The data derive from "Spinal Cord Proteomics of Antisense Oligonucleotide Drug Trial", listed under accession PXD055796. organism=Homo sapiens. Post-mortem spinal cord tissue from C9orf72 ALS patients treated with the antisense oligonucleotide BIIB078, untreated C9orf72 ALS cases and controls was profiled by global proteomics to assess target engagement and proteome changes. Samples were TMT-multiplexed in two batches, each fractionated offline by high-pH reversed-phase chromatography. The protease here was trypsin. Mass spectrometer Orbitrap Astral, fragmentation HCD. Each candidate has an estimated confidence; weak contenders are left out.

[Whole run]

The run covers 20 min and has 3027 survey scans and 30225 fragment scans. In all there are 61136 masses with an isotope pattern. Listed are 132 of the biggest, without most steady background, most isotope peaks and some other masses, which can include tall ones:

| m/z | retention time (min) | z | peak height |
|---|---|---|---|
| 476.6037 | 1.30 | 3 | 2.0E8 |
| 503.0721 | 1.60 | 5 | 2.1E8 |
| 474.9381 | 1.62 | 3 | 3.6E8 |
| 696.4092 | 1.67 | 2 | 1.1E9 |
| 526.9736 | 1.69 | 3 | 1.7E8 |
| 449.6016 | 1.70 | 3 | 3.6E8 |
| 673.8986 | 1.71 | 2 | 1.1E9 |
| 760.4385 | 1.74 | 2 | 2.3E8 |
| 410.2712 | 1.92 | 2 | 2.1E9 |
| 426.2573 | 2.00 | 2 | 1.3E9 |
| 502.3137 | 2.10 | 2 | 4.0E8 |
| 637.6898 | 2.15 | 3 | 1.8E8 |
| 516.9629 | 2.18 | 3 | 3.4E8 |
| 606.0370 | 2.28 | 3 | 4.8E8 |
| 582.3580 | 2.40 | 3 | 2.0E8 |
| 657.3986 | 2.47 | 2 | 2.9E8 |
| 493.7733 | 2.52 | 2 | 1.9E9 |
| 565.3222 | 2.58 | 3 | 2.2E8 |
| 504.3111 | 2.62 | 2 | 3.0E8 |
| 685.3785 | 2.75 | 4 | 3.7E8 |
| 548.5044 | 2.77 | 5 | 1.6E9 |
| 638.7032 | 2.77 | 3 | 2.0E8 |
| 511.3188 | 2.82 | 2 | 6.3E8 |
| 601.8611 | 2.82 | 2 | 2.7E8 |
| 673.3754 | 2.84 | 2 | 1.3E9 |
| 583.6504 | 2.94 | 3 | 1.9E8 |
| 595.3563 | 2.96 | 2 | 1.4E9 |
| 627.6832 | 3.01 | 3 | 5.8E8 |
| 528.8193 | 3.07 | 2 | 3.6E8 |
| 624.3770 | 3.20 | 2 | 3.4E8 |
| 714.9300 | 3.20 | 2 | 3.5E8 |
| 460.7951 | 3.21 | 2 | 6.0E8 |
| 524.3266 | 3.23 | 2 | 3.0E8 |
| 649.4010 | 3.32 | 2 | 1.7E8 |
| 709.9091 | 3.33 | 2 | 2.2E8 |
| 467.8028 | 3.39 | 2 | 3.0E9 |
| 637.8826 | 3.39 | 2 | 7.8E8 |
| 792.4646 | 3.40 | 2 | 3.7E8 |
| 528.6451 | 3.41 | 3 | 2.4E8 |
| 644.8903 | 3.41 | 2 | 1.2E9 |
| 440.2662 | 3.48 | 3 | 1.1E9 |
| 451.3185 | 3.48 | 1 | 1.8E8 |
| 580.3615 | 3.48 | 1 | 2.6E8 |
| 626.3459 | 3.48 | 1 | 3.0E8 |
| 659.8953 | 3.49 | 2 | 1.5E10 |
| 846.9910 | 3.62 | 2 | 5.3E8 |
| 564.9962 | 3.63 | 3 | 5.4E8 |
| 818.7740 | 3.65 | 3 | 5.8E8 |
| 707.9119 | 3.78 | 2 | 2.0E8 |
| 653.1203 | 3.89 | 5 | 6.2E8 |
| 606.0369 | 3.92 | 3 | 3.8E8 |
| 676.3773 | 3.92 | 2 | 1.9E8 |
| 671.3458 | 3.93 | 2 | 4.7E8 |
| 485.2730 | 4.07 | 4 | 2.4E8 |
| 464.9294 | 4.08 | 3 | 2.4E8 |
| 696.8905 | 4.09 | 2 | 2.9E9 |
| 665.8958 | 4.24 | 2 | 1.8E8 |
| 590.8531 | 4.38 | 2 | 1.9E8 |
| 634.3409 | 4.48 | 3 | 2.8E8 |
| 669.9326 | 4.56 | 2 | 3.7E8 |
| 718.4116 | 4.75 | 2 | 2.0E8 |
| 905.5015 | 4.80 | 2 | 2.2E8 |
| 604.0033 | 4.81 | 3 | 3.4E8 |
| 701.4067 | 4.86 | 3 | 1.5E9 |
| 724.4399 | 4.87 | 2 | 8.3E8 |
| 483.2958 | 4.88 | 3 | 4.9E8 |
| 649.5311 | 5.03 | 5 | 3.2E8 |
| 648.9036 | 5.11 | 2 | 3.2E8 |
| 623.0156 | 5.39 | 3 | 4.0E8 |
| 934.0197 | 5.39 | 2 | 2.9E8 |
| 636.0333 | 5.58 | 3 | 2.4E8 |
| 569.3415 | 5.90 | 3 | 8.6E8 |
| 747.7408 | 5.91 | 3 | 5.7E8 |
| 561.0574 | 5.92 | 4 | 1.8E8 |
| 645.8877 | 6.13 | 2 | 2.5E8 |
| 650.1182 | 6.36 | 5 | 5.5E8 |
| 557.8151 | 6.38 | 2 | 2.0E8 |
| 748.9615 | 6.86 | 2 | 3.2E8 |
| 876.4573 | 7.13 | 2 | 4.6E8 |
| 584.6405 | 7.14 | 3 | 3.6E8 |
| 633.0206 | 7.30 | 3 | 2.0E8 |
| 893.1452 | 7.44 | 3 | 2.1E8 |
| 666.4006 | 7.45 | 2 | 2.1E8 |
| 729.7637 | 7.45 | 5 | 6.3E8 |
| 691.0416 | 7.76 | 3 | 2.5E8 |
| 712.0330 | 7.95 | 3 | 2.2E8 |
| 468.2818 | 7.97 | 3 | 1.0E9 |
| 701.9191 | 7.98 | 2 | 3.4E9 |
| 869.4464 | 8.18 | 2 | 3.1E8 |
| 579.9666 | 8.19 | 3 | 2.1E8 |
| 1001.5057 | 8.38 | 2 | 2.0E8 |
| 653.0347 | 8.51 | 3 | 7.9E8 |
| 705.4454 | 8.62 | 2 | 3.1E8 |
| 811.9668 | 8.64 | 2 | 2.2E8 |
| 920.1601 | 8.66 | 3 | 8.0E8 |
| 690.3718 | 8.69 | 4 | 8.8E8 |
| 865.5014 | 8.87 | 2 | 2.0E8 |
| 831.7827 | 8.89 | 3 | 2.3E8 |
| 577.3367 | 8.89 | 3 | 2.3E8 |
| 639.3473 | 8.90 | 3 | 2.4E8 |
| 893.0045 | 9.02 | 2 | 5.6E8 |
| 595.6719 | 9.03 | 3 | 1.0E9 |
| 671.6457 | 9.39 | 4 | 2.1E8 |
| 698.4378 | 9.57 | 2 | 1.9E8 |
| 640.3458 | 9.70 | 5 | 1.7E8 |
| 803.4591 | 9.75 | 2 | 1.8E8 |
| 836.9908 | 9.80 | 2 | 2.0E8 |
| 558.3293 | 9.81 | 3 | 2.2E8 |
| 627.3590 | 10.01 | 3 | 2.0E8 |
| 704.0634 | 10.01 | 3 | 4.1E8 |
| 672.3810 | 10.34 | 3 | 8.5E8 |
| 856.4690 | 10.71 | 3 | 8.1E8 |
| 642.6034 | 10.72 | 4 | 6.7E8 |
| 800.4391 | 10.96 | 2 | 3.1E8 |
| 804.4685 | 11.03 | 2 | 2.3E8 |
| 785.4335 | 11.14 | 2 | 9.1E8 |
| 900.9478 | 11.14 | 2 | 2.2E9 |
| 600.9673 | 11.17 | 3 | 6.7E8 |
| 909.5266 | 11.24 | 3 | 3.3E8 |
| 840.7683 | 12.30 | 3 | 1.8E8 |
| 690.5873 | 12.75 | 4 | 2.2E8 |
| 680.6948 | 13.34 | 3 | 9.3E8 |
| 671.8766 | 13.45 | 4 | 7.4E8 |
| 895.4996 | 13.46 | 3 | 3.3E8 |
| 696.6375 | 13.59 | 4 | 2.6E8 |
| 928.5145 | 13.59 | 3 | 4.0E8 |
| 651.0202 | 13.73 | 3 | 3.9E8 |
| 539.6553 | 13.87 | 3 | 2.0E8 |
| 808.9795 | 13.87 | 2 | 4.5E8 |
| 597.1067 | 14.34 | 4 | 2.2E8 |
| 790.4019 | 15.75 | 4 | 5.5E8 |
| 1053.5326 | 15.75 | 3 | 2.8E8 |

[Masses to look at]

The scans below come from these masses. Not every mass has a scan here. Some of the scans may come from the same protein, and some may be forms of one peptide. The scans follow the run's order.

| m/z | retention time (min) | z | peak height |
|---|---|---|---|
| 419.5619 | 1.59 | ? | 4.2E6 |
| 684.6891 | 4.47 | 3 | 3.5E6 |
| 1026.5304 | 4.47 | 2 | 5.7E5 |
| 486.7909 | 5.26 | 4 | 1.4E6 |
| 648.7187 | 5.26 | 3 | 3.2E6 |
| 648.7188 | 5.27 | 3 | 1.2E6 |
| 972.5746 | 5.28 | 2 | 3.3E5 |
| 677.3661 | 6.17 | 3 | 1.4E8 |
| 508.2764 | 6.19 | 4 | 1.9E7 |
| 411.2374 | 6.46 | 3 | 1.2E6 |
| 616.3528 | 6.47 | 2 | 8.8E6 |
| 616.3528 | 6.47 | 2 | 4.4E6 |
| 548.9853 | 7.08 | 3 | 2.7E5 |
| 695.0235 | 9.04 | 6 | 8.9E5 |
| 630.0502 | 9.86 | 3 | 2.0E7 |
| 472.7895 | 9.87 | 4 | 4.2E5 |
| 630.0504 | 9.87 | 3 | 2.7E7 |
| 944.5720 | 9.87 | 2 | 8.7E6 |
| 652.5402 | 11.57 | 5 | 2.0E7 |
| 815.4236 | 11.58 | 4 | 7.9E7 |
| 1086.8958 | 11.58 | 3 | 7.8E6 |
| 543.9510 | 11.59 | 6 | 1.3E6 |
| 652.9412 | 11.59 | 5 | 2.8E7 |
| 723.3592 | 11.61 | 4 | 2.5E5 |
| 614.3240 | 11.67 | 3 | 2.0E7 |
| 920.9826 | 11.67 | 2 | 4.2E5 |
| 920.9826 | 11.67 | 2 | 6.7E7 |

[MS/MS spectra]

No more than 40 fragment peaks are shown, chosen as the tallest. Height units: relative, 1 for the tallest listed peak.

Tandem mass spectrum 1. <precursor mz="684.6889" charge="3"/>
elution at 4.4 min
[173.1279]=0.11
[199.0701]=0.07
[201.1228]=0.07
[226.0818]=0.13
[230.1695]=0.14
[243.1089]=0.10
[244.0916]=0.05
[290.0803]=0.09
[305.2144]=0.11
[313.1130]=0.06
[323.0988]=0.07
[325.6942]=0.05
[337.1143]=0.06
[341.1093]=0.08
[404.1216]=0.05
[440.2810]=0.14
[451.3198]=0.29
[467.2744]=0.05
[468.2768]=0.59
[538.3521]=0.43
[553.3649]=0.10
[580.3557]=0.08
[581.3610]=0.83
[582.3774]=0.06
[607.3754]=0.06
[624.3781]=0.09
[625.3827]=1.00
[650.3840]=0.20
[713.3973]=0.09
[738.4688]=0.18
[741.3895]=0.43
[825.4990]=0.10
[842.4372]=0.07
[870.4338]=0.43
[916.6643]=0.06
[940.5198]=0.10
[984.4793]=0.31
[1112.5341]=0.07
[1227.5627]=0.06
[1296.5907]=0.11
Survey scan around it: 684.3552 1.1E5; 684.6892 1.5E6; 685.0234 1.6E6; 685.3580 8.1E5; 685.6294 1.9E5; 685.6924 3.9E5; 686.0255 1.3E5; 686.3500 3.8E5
Labelled peaks: int SI-28 at 173.1279, int SI at 201.1228, int EN-18 at 226.0818, int NQ at 243.1089, int EN at 244.0916, int C(+57.02)E at 290.0803, intact tag at 305.2144, int C(+57.02)EN at 404.1216, a1 at 440.2810, y1 at 451.3198, b1 at 468.2768, y2 at 538.3521, a2 at 553.3649, b2 at 581.3610, y3-18 at 607.3754, y3 at 625.3827, a3 at 713.3973, y4 at 738.4688, b3 at 741.3895, y5 at 825.4990, a4 at 842.4372, b4 at 870.4338, y6 at 940.5198, b5 at 984.4793, b6 at 1112.5341, b7 at 1227.5627, b8-18 at 1296.5907
Candidate peptides: {"(+304.21)-YIC(+57.02)ENQDSISSK(+304.21)": 0.99}

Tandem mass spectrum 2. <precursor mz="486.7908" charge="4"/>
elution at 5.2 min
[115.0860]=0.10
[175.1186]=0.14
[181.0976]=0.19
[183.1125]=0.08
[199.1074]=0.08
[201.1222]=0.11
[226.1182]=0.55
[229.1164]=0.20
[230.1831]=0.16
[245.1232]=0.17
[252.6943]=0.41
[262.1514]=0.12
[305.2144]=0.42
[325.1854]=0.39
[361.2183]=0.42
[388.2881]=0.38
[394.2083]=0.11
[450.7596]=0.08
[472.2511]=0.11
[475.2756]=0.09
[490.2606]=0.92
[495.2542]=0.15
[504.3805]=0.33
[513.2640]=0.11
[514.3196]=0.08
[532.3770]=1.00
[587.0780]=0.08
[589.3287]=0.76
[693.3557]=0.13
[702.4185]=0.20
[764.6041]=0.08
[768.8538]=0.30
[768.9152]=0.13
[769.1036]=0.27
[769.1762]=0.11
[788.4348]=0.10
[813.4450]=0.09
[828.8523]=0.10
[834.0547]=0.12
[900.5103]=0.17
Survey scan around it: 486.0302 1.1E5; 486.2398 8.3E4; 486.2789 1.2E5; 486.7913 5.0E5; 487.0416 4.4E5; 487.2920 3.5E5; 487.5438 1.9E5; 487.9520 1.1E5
Labelled peaks: y1 at 175.1186, int TP-18 at 181.0976, int TP at 199.1074, int VE-28 at 201.1222, int PQ at 226.1182, int VE at 229.1164, y2-17 at 245.1232, y2 at 262.1514, intact tag at 305.2144, int VPQ at 325.1854, y3 at 361.2183, y8(2+) at 450.7596, y4-18 at 472.2511, y4 at 490.2606, a2 at 504.3805, int PQVST at 513.2640, b2 at 532.3770, y5 at 589.3287, y6 at 702.4185, y8 at 900.5103
Candidate peptides: {"K(+304.21)VPQVSTPTLVEVSR": 0.90, "(+304.21)-KVPQVSTPTLVEVSR": 0.10}

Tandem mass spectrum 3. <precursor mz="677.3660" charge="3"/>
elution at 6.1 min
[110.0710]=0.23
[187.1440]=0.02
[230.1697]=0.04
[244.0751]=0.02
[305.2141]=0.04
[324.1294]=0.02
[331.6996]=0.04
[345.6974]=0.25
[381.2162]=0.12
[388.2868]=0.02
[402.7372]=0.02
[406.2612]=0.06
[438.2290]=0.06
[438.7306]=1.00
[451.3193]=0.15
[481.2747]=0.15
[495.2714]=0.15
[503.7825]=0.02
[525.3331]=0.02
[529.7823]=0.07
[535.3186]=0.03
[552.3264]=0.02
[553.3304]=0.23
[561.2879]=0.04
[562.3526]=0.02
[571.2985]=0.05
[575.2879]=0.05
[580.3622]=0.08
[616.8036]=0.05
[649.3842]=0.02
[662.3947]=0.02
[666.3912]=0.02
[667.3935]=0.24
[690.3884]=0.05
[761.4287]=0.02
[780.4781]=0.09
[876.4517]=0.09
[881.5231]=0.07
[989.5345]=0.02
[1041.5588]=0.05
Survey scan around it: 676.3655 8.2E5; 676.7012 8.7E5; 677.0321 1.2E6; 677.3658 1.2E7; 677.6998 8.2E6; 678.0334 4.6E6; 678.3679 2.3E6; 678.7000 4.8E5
Labelled peaks: imm. H at 110.0710, intact tag at 305.2141, int HAD at 324.1294, b3(2+) at 345.6974, b4(2+) at 381.2162, b1 at 406.2612, b5(2+) at 438.7306, y1 at 451.3193, b6(2+) at 495.2714, a2 at 525.3331, b2-18 at 535.3186, b2 at 553.3304, y2-18 at 562.3526, b7(2+) at 575.2879, y2 at 580.3622, b8-18(2+) at 616.8036, y3-18 at 649.3842, a3 at 662.3947, y3 at 667.3935, b3 at 690.3884, b4 at 761.4287, y4 at 780.4781, b5 at 876.4517, y5 at 881.5231, b6 at 989.5345, y6 at 1041.5588
Candidate peptides: {"(+304.21)-TFHADIC(+57.02)TLSEK(+304.21)": 0.99}

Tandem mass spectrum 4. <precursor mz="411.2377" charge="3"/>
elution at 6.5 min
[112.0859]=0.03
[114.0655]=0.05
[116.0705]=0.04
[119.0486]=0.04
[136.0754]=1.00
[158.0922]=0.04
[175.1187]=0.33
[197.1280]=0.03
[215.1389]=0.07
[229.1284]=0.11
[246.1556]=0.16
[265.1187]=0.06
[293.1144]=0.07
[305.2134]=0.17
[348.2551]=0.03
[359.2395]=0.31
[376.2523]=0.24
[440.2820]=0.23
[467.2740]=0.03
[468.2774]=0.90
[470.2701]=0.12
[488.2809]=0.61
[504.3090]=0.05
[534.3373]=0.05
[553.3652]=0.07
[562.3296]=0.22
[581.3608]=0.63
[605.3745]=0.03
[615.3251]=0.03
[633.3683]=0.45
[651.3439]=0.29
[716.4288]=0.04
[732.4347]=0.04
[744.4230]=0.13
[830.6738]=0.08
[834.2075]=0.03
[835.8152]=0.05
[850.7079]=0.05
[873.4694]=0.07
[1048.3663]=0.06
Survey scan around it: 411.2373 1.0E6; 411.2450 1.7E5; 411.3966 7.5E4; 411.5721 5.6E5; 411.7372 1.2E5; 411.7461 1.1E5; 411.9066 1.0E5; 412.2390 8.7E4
Labelled peaks: imm. R-17 at 112.0859, imm. Y at 136.0754, y1-17 at 158.0922, y1 at 175.1187, y2-17 at 229.1284, y2 at 246.1556, int YE-28 at 265.1187, int YE at 293.1144, intact tag at 305.2134, y3 at 359.2395, a1 at 440.2820, b1 at 468.2774, y4-18 at 470.2701, y4 at 488.2809, a2 at 553.3652, b2 at 581.3608, y5 at 651.3439, a3 at 716.4288, b3 at 744.4230, b4 at 873.4694
Candidate peptides: {"(+304.21)-YLYEIAR": 0.99}

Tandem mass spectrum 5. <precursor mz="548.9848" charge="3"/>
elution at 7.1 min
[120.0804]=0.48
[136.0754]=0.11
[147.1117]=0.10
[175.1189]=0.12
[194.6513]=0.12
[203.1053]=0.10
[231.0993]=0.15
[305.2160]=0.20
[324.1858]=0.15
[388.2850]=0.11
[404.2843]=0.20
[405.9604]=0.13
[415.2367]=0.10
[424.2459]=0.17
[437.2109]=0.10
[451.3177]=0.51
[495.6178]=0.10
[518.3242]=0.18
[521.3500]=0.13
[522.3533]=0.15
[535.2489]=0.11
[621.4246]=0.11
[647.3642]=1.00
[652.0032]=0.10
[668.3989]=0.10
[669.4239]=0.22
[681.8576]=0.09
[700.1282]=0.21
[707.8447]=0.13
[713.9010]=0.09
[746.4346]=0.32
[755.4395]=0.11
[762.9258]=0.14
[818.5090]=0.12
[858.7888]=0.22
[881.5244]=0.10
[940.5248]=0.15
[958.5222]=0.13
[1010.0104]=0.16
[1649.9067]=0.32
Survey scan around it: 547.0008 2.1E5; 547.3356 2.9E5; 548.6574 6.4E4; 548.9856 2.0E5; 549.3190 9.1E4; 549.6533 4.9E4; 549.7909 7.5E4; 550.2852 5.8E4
Labelled peaks: imm. F at 120.0804, intact tag at 305.2160, b1 at 404.2843, y1 at 451.3177, b2 at 518.3242, y2 at 522.3533, b3 at 647.3642, y3 at 669.4239, b4 at 746.4346, b6-18 at 958.5222
Candidate peptides: {"(+304.21)-VNEVTEFAK(+304.21)": 0.99}

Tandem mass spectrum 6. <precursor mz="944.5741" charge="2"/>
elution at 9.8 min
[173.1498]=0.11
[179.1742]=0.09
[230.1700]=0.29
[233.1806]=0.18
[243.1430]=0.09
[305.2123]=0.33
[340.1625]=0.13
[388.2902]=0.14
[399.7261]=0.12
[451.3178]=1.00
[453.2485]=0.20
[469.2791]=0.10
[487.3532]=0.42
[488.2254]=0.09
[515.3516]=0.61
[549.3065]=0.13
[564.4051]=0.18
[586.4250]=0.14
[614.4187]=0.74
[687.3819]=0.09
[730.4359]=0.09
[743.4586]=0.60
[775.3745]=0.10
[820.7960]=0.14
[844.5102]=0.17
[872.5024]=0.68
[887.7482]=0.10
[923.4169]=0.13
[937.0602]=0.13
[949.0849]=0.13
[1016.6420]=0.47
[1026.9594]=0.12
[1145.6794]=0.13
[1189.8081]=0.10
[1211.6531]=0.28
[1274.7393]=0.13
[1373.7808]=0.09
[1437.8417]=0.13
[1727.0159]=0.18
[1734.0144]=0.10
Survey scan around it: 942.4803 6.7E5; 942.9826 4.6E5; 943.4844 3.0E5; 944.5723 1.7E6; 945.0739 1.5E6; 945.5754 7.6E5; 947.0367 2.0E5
Labelled peaks: intact tag at 305.2123, int PQN at 340.1625, y1 at 451.3178, int QNLI at 469.2791, a2 at 487.3532, b2 at 515.3516, y2 at 564.4051, a3 at 586.4250, b3 at 614.4187, b4 at 743.4586, a5 at 844.5102, b5 at 872.5024, y6 at 1016.6420, y7 at 1145.6794, b8 at 1211.6531, y8 at 1274.7393, y9 at 1373.7808, b10 at 1437.8417
Candidate peptides: {"(+304.21)-PLVEEPQNLIK(+304.21)": 0.99}

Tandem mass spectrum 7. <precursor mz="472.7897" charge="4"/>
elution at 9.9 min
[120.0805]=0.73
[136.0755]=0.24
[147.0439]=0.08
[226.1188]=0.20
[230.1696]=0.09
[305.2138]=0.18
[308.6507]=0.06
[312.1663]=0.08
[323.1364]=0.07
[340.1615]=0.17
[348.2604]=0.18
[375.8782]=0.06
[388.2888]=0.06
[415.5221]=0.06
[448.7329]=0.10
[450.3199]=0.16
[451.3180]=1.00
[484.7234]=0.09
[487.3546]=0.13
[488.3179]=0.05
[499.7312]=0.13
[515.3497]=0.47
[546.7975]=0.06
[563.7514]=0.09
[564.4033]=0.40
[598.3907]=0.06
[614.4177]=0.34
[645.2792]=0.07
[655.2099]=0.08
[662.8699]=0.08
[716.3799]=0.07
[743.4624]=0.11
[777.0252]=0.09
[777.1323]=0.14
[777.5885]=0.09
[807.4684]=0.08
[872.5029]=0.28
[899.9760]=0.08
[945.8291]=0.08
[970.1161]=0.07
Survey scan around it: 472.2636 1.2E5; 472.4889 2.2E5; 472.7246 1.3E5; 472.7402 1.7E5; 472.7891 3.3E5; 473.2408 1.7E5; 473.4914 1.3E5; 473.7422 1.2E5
The same neutral mass as scan 6, in a different charge state and at about the same time. Recurring here: scan 6's b2, b3, b4, b5, y1 and y2.
Labelled peaks: int PQ at 226.1188, intact tag at 305.2138, int PQN at 340.1615, y1 at 451.3180, a2 at 487.3546, b2 at 515.3497, y2 at 564.4033, b3 at 614.4177, b4 at 743.4624, b5 at 872.5029
Candidate peptides: {"(+304.21)-PLVEEPQNLIK(+304.21)": 0.99}

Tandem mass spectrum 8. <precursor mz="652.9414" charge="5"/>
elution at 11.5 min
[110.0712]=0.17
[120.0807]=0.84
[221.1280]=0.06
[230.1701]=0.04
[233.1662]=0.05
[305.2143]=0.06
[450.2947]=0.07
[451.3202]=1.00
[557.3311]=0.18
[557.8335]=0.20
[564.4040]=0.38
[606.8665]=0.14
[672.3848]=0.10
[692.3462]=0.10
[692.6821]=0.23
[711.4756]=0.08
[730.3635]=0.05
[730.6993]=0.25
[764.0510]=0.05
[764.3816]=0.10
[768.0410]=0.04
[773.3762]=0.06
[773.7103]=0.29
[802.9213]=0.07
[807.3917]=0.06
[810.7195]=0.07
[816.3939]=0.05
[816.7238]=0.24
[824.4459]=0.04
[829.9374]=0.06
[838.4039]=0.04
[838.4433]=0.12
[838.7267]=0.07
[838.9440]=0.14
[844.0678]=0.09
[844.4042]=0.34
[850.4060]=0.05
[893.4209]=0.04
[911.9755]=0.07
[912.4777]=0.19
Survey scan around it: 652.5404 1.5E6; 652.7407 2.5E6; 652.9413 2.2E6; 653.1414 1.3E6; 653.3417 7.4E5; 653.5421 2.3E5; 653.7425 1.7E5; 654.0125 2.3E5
Labelled peaks: imm. H at 110.0712, imm. F at 120.0807, intact tag at 305.2143, y1 at 451.3202, b7(2+) at 557.3311, b7(2+) isotope at 557.8335, y2 at 564.4040, b8(2+) at 606.8665, b9(2+) at 672.3848, b15(3+) at 692.3462, b15(3+) isotope at 692.6821, y3 at 711.4756, b16(3+) at 730.3635, b16(3+) isotope at 730.6993, b17(3+) at 773.3762, b17(3+) isotope at 773.7103, b11(2+) at 802.9213, b18(3+) at 816.3939, b18(3+) isotope at 816.7238, b12-17(2+) at 829.9374, b12(2+) at 838.4433, b12(2+) isotope at 838.9440, b13(2+) at 911.9755, b13(2+) isotope at 912.4777
Candidate peptides: {"(+304.21)-LVRPEVDVMC(+57.02)TAFHDNEETFLK(+304.21) at M+2": 0.99}

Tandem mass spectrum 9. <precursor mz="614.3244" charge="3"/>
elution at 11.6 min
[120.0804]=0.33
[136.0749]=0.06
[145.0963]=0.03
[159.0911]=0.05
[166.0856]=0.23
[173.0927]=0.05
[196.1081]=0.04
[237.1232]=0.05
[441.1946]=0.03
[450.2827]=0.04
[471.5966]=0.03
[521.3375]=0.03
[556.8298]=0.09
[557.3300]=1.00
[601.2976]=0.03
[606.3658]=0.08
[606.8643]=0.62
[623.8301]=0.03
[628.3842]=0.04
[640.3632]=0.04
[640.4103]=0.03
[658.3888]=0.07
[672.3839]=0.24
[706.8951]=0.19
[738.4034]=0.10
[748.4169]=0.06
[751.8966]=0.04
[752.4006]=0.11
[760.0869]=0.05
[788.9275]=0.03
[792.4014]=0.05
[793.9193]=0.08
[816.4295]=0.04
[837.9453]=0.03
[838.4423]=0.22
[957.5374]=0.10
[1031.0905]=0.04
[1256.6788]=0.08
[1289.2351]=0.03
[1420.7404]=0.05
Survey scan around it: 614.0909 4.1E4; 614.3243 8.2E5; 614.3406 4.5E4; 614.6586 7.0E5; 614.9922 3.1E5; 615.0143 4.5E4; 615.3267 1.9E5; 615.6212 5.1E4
Labelled peaks: imm. F at 120.0804, int TA-28 at 145.0963, y1 at 166.0856, int TA at 173.0927, y2 at 237.1232, int PEVD at 441.1946, b5(2+) at 450.2827, b7(2+) at 557.3300, b8(2+) at 606.8643, b9(2+) at 672.3839, b10(2+) at 752.4006, b11-18(2+) at 793.9193, b12(2+) at 838.4423
Candidate peptides: {"(+304.21)-LVRPEVDVMC(+57.02)TAF": 0.99}

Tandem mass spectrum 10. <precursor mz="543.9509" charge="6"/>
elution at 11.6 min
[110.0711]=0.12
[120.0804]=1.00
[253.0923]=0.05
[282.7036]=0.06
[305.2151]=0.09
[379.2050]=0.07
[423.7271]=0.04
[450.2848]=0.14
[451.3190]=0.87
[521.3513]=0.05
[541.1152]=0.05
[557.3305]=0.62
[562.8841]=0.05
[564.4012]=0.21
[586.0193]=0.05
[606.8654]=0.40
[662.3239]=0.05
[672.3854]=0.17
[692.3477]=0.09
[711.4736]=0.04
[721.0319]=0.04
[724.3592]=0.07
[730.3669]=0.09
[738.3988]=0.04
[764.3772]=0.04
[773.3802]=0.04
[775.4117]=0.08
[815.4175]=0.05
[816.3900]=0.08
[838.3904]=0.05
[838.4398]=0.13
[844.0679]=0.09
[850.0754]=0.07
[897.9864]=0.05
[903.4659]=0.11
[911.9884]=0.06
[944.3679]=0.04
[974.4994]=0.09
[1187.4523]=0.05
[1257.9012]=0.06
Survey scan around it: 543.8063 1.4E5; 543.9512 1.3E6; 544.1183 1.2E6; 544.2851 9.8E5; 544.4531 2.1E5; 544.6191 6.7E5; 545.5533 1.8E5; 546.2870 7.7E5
Against scan 9, the neutral mass is about 1417.71 Da heavier. The peaks in common include scan 9's b5(2+), b7(2+), b8(2+), b9(2+) and b12(2+).
Labelled peaks: imm. H at 110.0711, imm. F at 120.0804, int HD at 253.0923, y2(2+) at 282.7036, intact tag at 305.2151, b5(2+) at 450.2848, y1 at 451.3190, prec-17(6+) at 541.1152, b7(2+) at 557.3305, y2 at 564.4012, b8(2+) at 606.8654, b9(2+) at 672.3854, b15(3+) at 692.3477, y3 at 711.4736, b16(3+) at 730.3669, b17(3+) at 773.3802, prec(4+) at 815.4175, b18(3+) at 816.3900, b12(2+) at 838.4398, b19(3+) at 850.0754, b13-17(2+) at 903.4659, b13(2+) at 911.9884
Candidate peptides: {"(+304.21)-LVRPEVDVMC(+57.02)TAFHDNEETFLK(+304.21)": 0.99}

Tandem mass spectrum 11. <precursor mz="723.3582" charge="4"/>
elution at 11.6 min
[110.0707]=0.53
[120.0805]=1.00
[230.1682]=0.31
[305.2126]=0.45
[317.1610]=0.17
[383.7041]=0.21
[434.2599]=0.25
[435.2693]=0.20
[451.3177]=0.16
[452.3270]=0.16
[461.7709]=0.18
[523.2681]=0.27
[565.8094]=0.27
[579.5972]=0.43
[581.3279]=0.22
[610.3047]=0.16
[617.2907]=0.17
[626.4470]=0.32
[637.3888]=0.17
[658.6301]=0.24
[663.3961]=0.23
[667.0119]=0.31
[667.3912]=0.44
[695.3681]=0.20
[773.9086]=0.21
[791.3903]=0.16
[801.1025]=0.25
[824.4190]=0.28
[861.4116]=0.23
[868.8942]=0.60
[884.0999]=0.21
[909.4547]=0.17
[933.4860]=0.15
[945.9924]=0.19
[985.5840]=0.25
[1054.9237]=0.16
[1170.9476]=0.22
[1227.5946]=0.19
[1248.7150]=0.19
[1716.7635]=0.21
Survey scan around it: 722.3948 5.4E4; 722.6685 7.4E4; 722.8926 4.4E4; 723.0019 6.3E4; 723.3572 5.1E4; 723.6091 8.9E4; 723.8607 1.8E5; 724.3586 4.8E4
Labelled peaks: imm. H at 110.0707, imm. F at 120.0805, intact tag at 305.2126, b1 at 434.2599, y1 at 451.3177, b2 at 581.3279, y3 at 667.3912, b3 at 695.3681, b11-18(2+) at 791.3903, b12(2+) at 868.8942, b8-17 at 1227.5946
Candidate peptides: {"(+304.21)-EFNAETFTFHADIC(+57.02)TLSEK(+304.21) and a sodium ion in place of a proton (+21.982 Da), position not fixed by the fragments": 0.40}

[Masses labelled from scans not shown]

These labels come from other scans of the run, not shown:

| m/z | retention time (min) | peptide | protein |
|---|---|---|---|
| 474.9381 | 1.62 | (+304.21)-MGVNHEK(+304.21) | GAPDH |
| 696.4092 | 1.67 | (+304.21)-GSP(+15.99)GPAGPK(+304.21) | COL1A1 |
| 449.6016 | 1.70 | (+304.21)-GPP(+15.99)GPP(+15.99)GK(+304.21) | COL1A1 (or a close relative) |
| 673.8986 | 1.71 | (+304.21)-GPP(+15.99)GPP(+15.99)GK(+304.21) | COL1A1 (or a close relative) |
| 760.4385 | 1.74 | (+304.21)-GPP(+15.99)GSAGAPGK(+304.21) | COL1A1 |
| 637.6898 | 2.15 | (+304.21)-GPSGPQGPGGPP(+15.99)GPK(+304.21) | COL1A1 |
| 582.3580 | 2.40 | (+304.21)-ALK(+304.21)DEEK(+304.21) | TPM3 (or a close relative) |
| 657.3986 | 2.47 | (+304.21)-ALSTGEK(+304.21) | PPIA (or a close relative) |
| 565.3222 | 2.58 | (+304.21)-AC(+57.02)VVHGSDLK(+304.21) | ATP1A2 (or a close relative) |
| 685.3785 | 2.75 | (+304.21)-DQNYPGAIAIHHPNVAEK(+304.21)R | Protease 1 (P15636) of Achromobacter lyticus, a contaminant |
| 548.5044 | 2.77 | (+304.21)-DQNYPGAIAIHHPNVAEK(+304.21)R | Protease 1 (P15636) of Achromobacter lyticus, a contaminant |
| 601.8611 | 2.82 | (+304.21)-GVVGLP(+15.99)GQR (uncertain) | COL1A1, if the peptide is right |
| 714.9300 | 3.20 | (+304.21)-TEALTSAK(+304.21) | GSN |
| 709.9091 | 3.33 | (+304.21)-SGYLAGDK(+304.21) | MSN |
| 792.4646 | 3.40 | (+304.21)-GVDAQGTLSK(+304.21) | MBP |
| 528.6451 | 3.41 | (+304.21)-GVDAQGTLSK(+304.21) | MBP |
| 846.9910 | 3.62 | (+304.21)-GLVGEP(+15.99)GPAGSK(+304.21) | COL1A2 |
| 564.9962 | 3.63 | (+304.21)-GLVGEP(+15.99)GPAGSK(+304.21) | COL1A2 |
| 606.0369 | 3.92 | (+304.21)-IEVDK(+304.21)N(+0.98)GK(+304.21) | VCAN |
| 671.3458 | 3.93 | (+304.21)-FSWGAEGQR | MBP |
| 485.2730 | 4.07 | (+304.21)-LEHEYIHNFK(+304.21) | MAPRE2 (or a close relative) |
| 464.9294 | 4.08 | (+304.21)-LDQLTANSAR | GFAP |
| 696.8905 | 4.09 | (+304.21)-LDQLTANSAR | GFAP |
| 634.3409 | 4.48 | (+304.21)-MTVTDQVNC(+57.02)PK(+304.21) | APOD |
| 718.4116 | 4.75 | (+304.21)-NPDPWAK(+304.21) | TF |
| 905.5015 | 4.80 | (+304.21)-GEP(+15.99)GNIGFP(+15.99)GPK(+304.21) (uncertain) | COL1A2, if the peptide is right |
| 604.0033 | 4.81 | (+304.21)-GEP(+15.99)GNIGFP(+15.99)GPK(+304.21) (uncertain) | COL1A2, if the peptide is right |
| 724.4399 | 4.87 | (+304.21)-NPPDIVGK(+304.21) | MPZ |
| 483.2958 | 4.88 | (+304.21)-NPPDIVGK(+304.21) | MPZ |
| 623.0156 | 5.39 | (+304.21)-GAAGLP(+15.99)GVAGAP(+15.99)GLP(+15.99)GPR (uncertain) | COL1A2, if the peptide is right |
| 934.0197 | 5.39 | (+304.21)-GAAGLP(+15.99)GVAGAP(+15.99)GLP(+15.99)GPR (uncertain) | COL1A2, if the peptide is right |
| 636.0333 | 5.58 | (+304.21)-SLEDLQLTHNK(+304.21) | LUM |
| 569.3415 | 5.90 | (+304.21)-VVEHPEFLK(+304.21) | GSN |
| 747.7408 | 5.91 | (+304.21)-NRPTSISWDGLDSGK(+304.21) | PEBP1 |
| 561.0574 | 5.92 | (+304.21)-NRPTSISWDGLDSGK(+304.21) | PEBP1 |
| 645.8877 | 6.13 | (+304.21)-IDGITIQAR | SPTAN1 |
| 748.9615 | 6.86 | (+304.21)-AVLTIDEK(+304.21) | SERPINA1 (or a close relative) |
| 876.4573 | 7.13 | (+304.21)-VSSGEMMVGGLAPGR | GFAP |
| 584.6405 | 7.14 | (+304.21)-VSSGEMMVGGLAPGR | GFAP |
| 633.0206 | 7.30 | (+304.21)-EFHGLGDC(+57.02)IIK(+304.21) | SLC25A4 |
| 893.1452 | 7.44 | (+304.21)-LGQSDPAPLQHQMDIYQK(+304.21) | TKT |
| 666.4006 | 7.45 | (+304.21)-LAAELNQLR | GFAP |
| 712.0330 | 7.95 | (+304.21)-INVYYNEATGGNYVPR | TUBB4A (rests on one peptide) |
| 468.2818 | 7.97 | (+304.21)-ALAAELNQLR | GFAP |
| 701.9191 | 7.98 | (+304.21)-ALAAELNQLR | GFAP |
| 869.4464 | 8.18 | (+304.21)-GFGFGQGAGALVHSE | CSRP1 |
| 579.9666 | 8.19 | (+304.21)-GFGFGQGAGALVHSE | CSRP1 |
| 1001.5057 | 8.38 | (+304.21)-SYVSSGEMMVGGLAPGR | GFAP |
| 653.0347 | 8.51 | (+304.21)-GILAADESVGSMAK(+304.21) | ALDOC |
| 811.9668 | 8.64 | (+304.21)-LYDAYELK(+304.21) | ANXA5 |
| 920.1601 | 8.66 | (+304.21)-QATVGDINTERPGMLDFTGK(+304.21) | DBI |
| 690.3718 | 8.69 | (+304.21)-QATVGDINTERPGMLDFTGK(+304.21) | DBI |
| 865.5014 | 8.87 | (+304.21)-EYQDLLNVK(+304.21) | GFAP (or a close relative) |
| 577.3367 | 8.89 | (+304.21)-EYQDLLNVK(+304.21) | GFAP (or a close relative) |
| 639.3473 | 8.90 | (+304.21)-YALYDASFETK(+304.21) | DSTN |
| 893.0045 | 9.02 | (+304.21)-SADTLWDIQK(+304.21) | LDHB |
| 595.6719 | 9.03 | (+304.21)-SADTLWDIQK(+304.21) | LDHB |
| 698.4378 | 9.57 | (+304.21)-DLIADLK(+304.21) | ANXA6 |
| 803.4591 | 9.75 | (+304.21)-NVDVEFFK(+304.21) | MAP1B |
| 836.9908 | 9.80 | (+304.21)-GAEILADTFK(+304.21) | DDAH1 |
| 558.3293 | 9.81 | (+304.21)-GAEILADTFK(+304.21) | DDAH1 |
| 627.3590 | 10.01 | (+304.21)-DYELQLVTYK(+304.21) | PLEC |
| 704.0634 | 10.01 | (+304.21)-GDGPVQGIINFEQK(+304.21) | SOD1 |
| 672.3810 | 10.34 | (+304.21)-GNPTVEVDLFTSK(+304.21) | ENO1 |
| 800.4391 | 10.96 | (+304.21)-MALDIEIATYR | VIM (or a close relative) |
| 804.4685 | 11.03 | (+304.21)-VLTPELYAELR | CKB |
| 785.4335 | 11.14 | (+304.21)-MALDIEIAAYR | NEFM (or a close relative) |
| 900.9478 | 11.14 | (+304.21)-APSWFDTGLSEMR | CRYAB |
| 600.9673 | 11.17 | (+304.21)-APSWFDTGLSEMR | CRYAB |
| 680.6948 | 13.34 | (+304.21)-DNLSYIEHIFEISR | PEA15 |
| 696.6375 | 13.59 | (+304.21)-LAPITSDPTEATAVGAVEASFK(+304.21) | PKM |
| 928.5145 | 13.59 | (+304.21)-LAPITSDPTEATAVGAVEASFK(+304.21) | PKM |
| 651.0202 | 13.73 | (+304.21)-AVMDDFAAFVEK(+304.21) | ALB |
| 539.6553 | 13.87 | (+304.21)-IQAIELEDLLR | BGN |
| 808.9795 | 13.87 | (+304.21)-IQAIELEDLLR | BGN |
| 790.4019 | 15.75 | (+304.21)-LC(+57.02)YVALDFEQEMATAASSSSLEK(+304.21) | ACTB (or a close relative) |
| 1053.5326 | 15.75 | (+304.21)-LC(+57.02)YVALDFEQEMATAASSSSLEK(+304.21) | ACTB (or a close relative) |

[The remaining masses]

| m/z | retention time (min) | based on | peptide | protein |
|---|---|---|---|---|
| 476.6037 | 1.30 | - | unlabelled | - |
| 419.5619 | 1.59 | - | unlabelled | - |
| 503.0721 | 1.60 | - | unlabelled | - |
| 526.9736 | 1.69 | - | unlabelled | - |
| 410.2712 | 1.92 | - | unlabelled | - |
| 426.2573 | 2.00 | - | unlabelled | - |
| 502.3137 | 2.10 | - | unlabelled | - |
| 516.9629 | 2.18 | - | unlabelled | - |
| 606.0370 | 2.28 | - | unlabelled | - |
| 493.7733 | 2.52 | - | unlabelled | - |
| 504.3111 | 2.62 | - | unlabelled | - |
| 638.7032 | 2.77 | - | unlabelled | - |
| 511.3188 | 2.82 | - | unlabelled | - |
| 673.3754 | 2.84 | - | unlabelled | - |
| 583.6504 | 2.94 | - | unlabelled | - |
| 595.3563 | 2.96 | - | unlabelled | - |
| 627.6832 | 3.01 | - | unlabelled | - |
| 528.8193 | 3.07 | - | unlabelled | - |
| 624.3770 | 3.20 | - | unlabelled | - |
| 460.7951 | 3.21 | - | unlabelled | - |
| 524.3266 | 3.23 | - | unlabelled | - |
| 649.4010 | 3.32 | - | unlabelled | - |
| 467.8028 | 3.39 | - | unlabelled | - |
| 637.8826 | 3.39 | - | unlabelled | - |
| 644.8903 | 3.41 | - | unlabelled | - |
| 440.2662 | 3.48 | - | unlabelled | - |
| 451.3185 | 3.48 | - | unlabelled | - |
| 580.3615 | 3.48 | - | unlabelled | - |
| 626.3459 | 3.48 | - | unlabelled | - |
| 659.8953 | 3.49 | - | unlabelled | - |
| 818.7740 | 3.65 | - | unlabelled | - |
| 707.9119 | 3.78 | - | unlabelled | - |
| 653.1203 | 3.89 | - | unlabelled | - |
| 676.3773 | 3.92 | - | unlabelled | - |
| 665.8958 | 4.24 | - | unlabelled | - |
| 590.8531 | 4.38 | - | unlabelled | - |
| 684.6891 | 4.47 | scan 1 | (+304.21)-YIC(+57.02)ENQDSISSK(+304.21) | ALB |
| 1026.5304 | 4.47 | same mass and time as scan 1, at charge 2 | (+304.21)-YIC(+57.02)ENQDSISSK(+304.21) | ALB |
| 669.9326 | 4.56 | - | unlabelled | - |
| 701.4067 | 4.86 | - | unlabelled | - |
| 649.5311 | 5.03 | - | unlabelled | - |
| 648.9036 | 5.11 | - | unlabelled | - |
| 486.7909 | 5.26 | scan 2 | K(+304.21)VPQVSTPTLVEVSR (site uncertain) | ALB |
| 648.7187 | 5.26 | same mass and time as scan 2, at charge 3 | K(+304.21)VPQVSTPTLVEVSR (site uncertain) | ALB |
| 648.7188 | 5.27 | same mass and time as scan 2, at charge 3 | K(+304.21)VPQVSTPTLVEVSR (site uncertain) | ALB |
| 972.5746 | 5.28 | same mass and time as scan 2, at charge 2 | K(+304.21)VPQVSTPTLVEVSR (site uncertain) | ALB |
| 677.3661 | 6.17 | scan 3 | (+304.21)-TFHADIC(+57.02)TLSEK(+304.21) | ALB |
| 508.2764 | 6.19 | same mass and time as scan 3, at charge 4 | (+304.21)-TFHADIC(+57.02)TLSEK(+304.21) | ALB |
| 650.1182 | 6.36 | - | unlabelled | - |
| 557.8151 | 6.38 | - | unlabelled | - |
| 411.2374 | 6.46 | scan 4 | (+304.21)-YLYEIAR | ALB |
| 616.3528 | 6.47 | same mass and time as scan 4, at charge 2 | (+304.21)-YLYEIAR | ALB |
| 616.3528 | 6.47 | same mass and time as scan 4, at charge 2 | (+304.21)-YLYEIAR | ALB |
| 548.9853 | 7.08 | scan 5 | (+304.21)-VNEVTEFAK(+304.21) | ALB |
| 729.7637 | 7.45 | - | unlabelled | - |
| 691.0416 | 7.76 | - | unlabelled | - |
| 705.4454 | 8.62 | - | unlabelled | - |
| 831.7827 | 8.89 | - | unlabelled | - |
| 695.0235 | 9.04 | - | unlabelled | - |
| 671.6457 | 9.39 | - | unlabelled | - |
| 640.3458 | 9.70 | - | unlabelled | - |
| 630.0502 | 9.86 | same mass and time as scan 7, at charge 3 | (+304.21)-PLVEEPQNLIK(+304.21) | ALB |
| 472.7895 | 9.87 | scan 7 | (+304.21)-PLVEEPQNLIK(+304.21) | ALB |
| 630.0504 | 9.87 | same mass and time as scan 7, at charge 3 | (+304.21)-PLVEEPQNLIK(+304.21) | ALB |
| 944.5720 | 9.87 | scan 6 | (+304.21)-PLVEEPQNLIK(+304.21) | ALB |
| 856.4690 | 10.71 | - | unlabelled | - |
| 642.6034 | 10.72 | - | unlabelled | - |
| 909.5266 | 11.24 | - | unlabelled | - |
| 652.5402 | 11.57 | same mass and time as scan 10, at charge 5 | (+304.21)-LVRPEVDVMC(+57.02)TAFHDNEETFLK(+304.21) | ALB |
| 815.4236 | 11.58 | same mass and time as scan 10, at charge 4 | (+304.21)-LVRPEVDVMC(+57.02)TAFHDNEETFLK(+304.21) | ALB |
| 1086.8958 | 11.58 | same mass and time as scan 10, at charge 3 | (+304.21)-LVRPEVDVMC(+57.02)TAFHDNEETFLK(+304.21) | ALB |
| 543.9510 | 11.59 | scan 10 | (+304.21)-LVRPEVDVMC(+57.02)TAFHDNEETFLK(+304.21) | ALB |
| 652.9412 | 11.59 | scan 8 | (+304.21)-LVRPEVDVMC(+57.02)TAFHDNEETFLK(+304.21) at M+2 | ALB |
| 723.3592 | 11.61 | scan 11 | (+304.21)-EFNAETFTFHADIC(+57.02)TLSEK(+304.21), carrying a sodium ion in place of a proton (+21.982 Da) at an undetermined site (only a guess) | ALB, if the peptide is right |
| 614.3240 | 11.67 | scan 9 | (+304.21)-LVRPEVDVMC(+57.02)TAF | ALB |
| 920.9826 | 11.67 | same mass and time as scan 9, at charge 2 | (+304.21)-LVRPEVDVMC(+57.02)TAF | ALB |
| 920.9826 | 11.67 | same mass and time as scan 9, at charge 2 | (+304.21)-LVRPEVDVMC(+57.02)TAF | ALB |
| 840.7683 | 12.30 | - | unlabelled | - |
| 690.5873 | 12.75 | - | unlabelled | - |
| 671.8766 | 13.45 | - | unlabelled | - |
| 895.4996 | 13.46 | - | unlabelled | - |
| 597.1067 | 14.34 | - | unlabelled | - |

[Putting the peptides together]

- Scans 1, 2, 3, 4, 5, 6, 7, 8, 9 and 10: 8 peptides of Albumin (ALB, P02768). These scans cover residues 67-75, 139-160, 162-168, 287-298, 403-413, 438-452 and 532-543 of its 609 residues. Scan 11 may belong here too.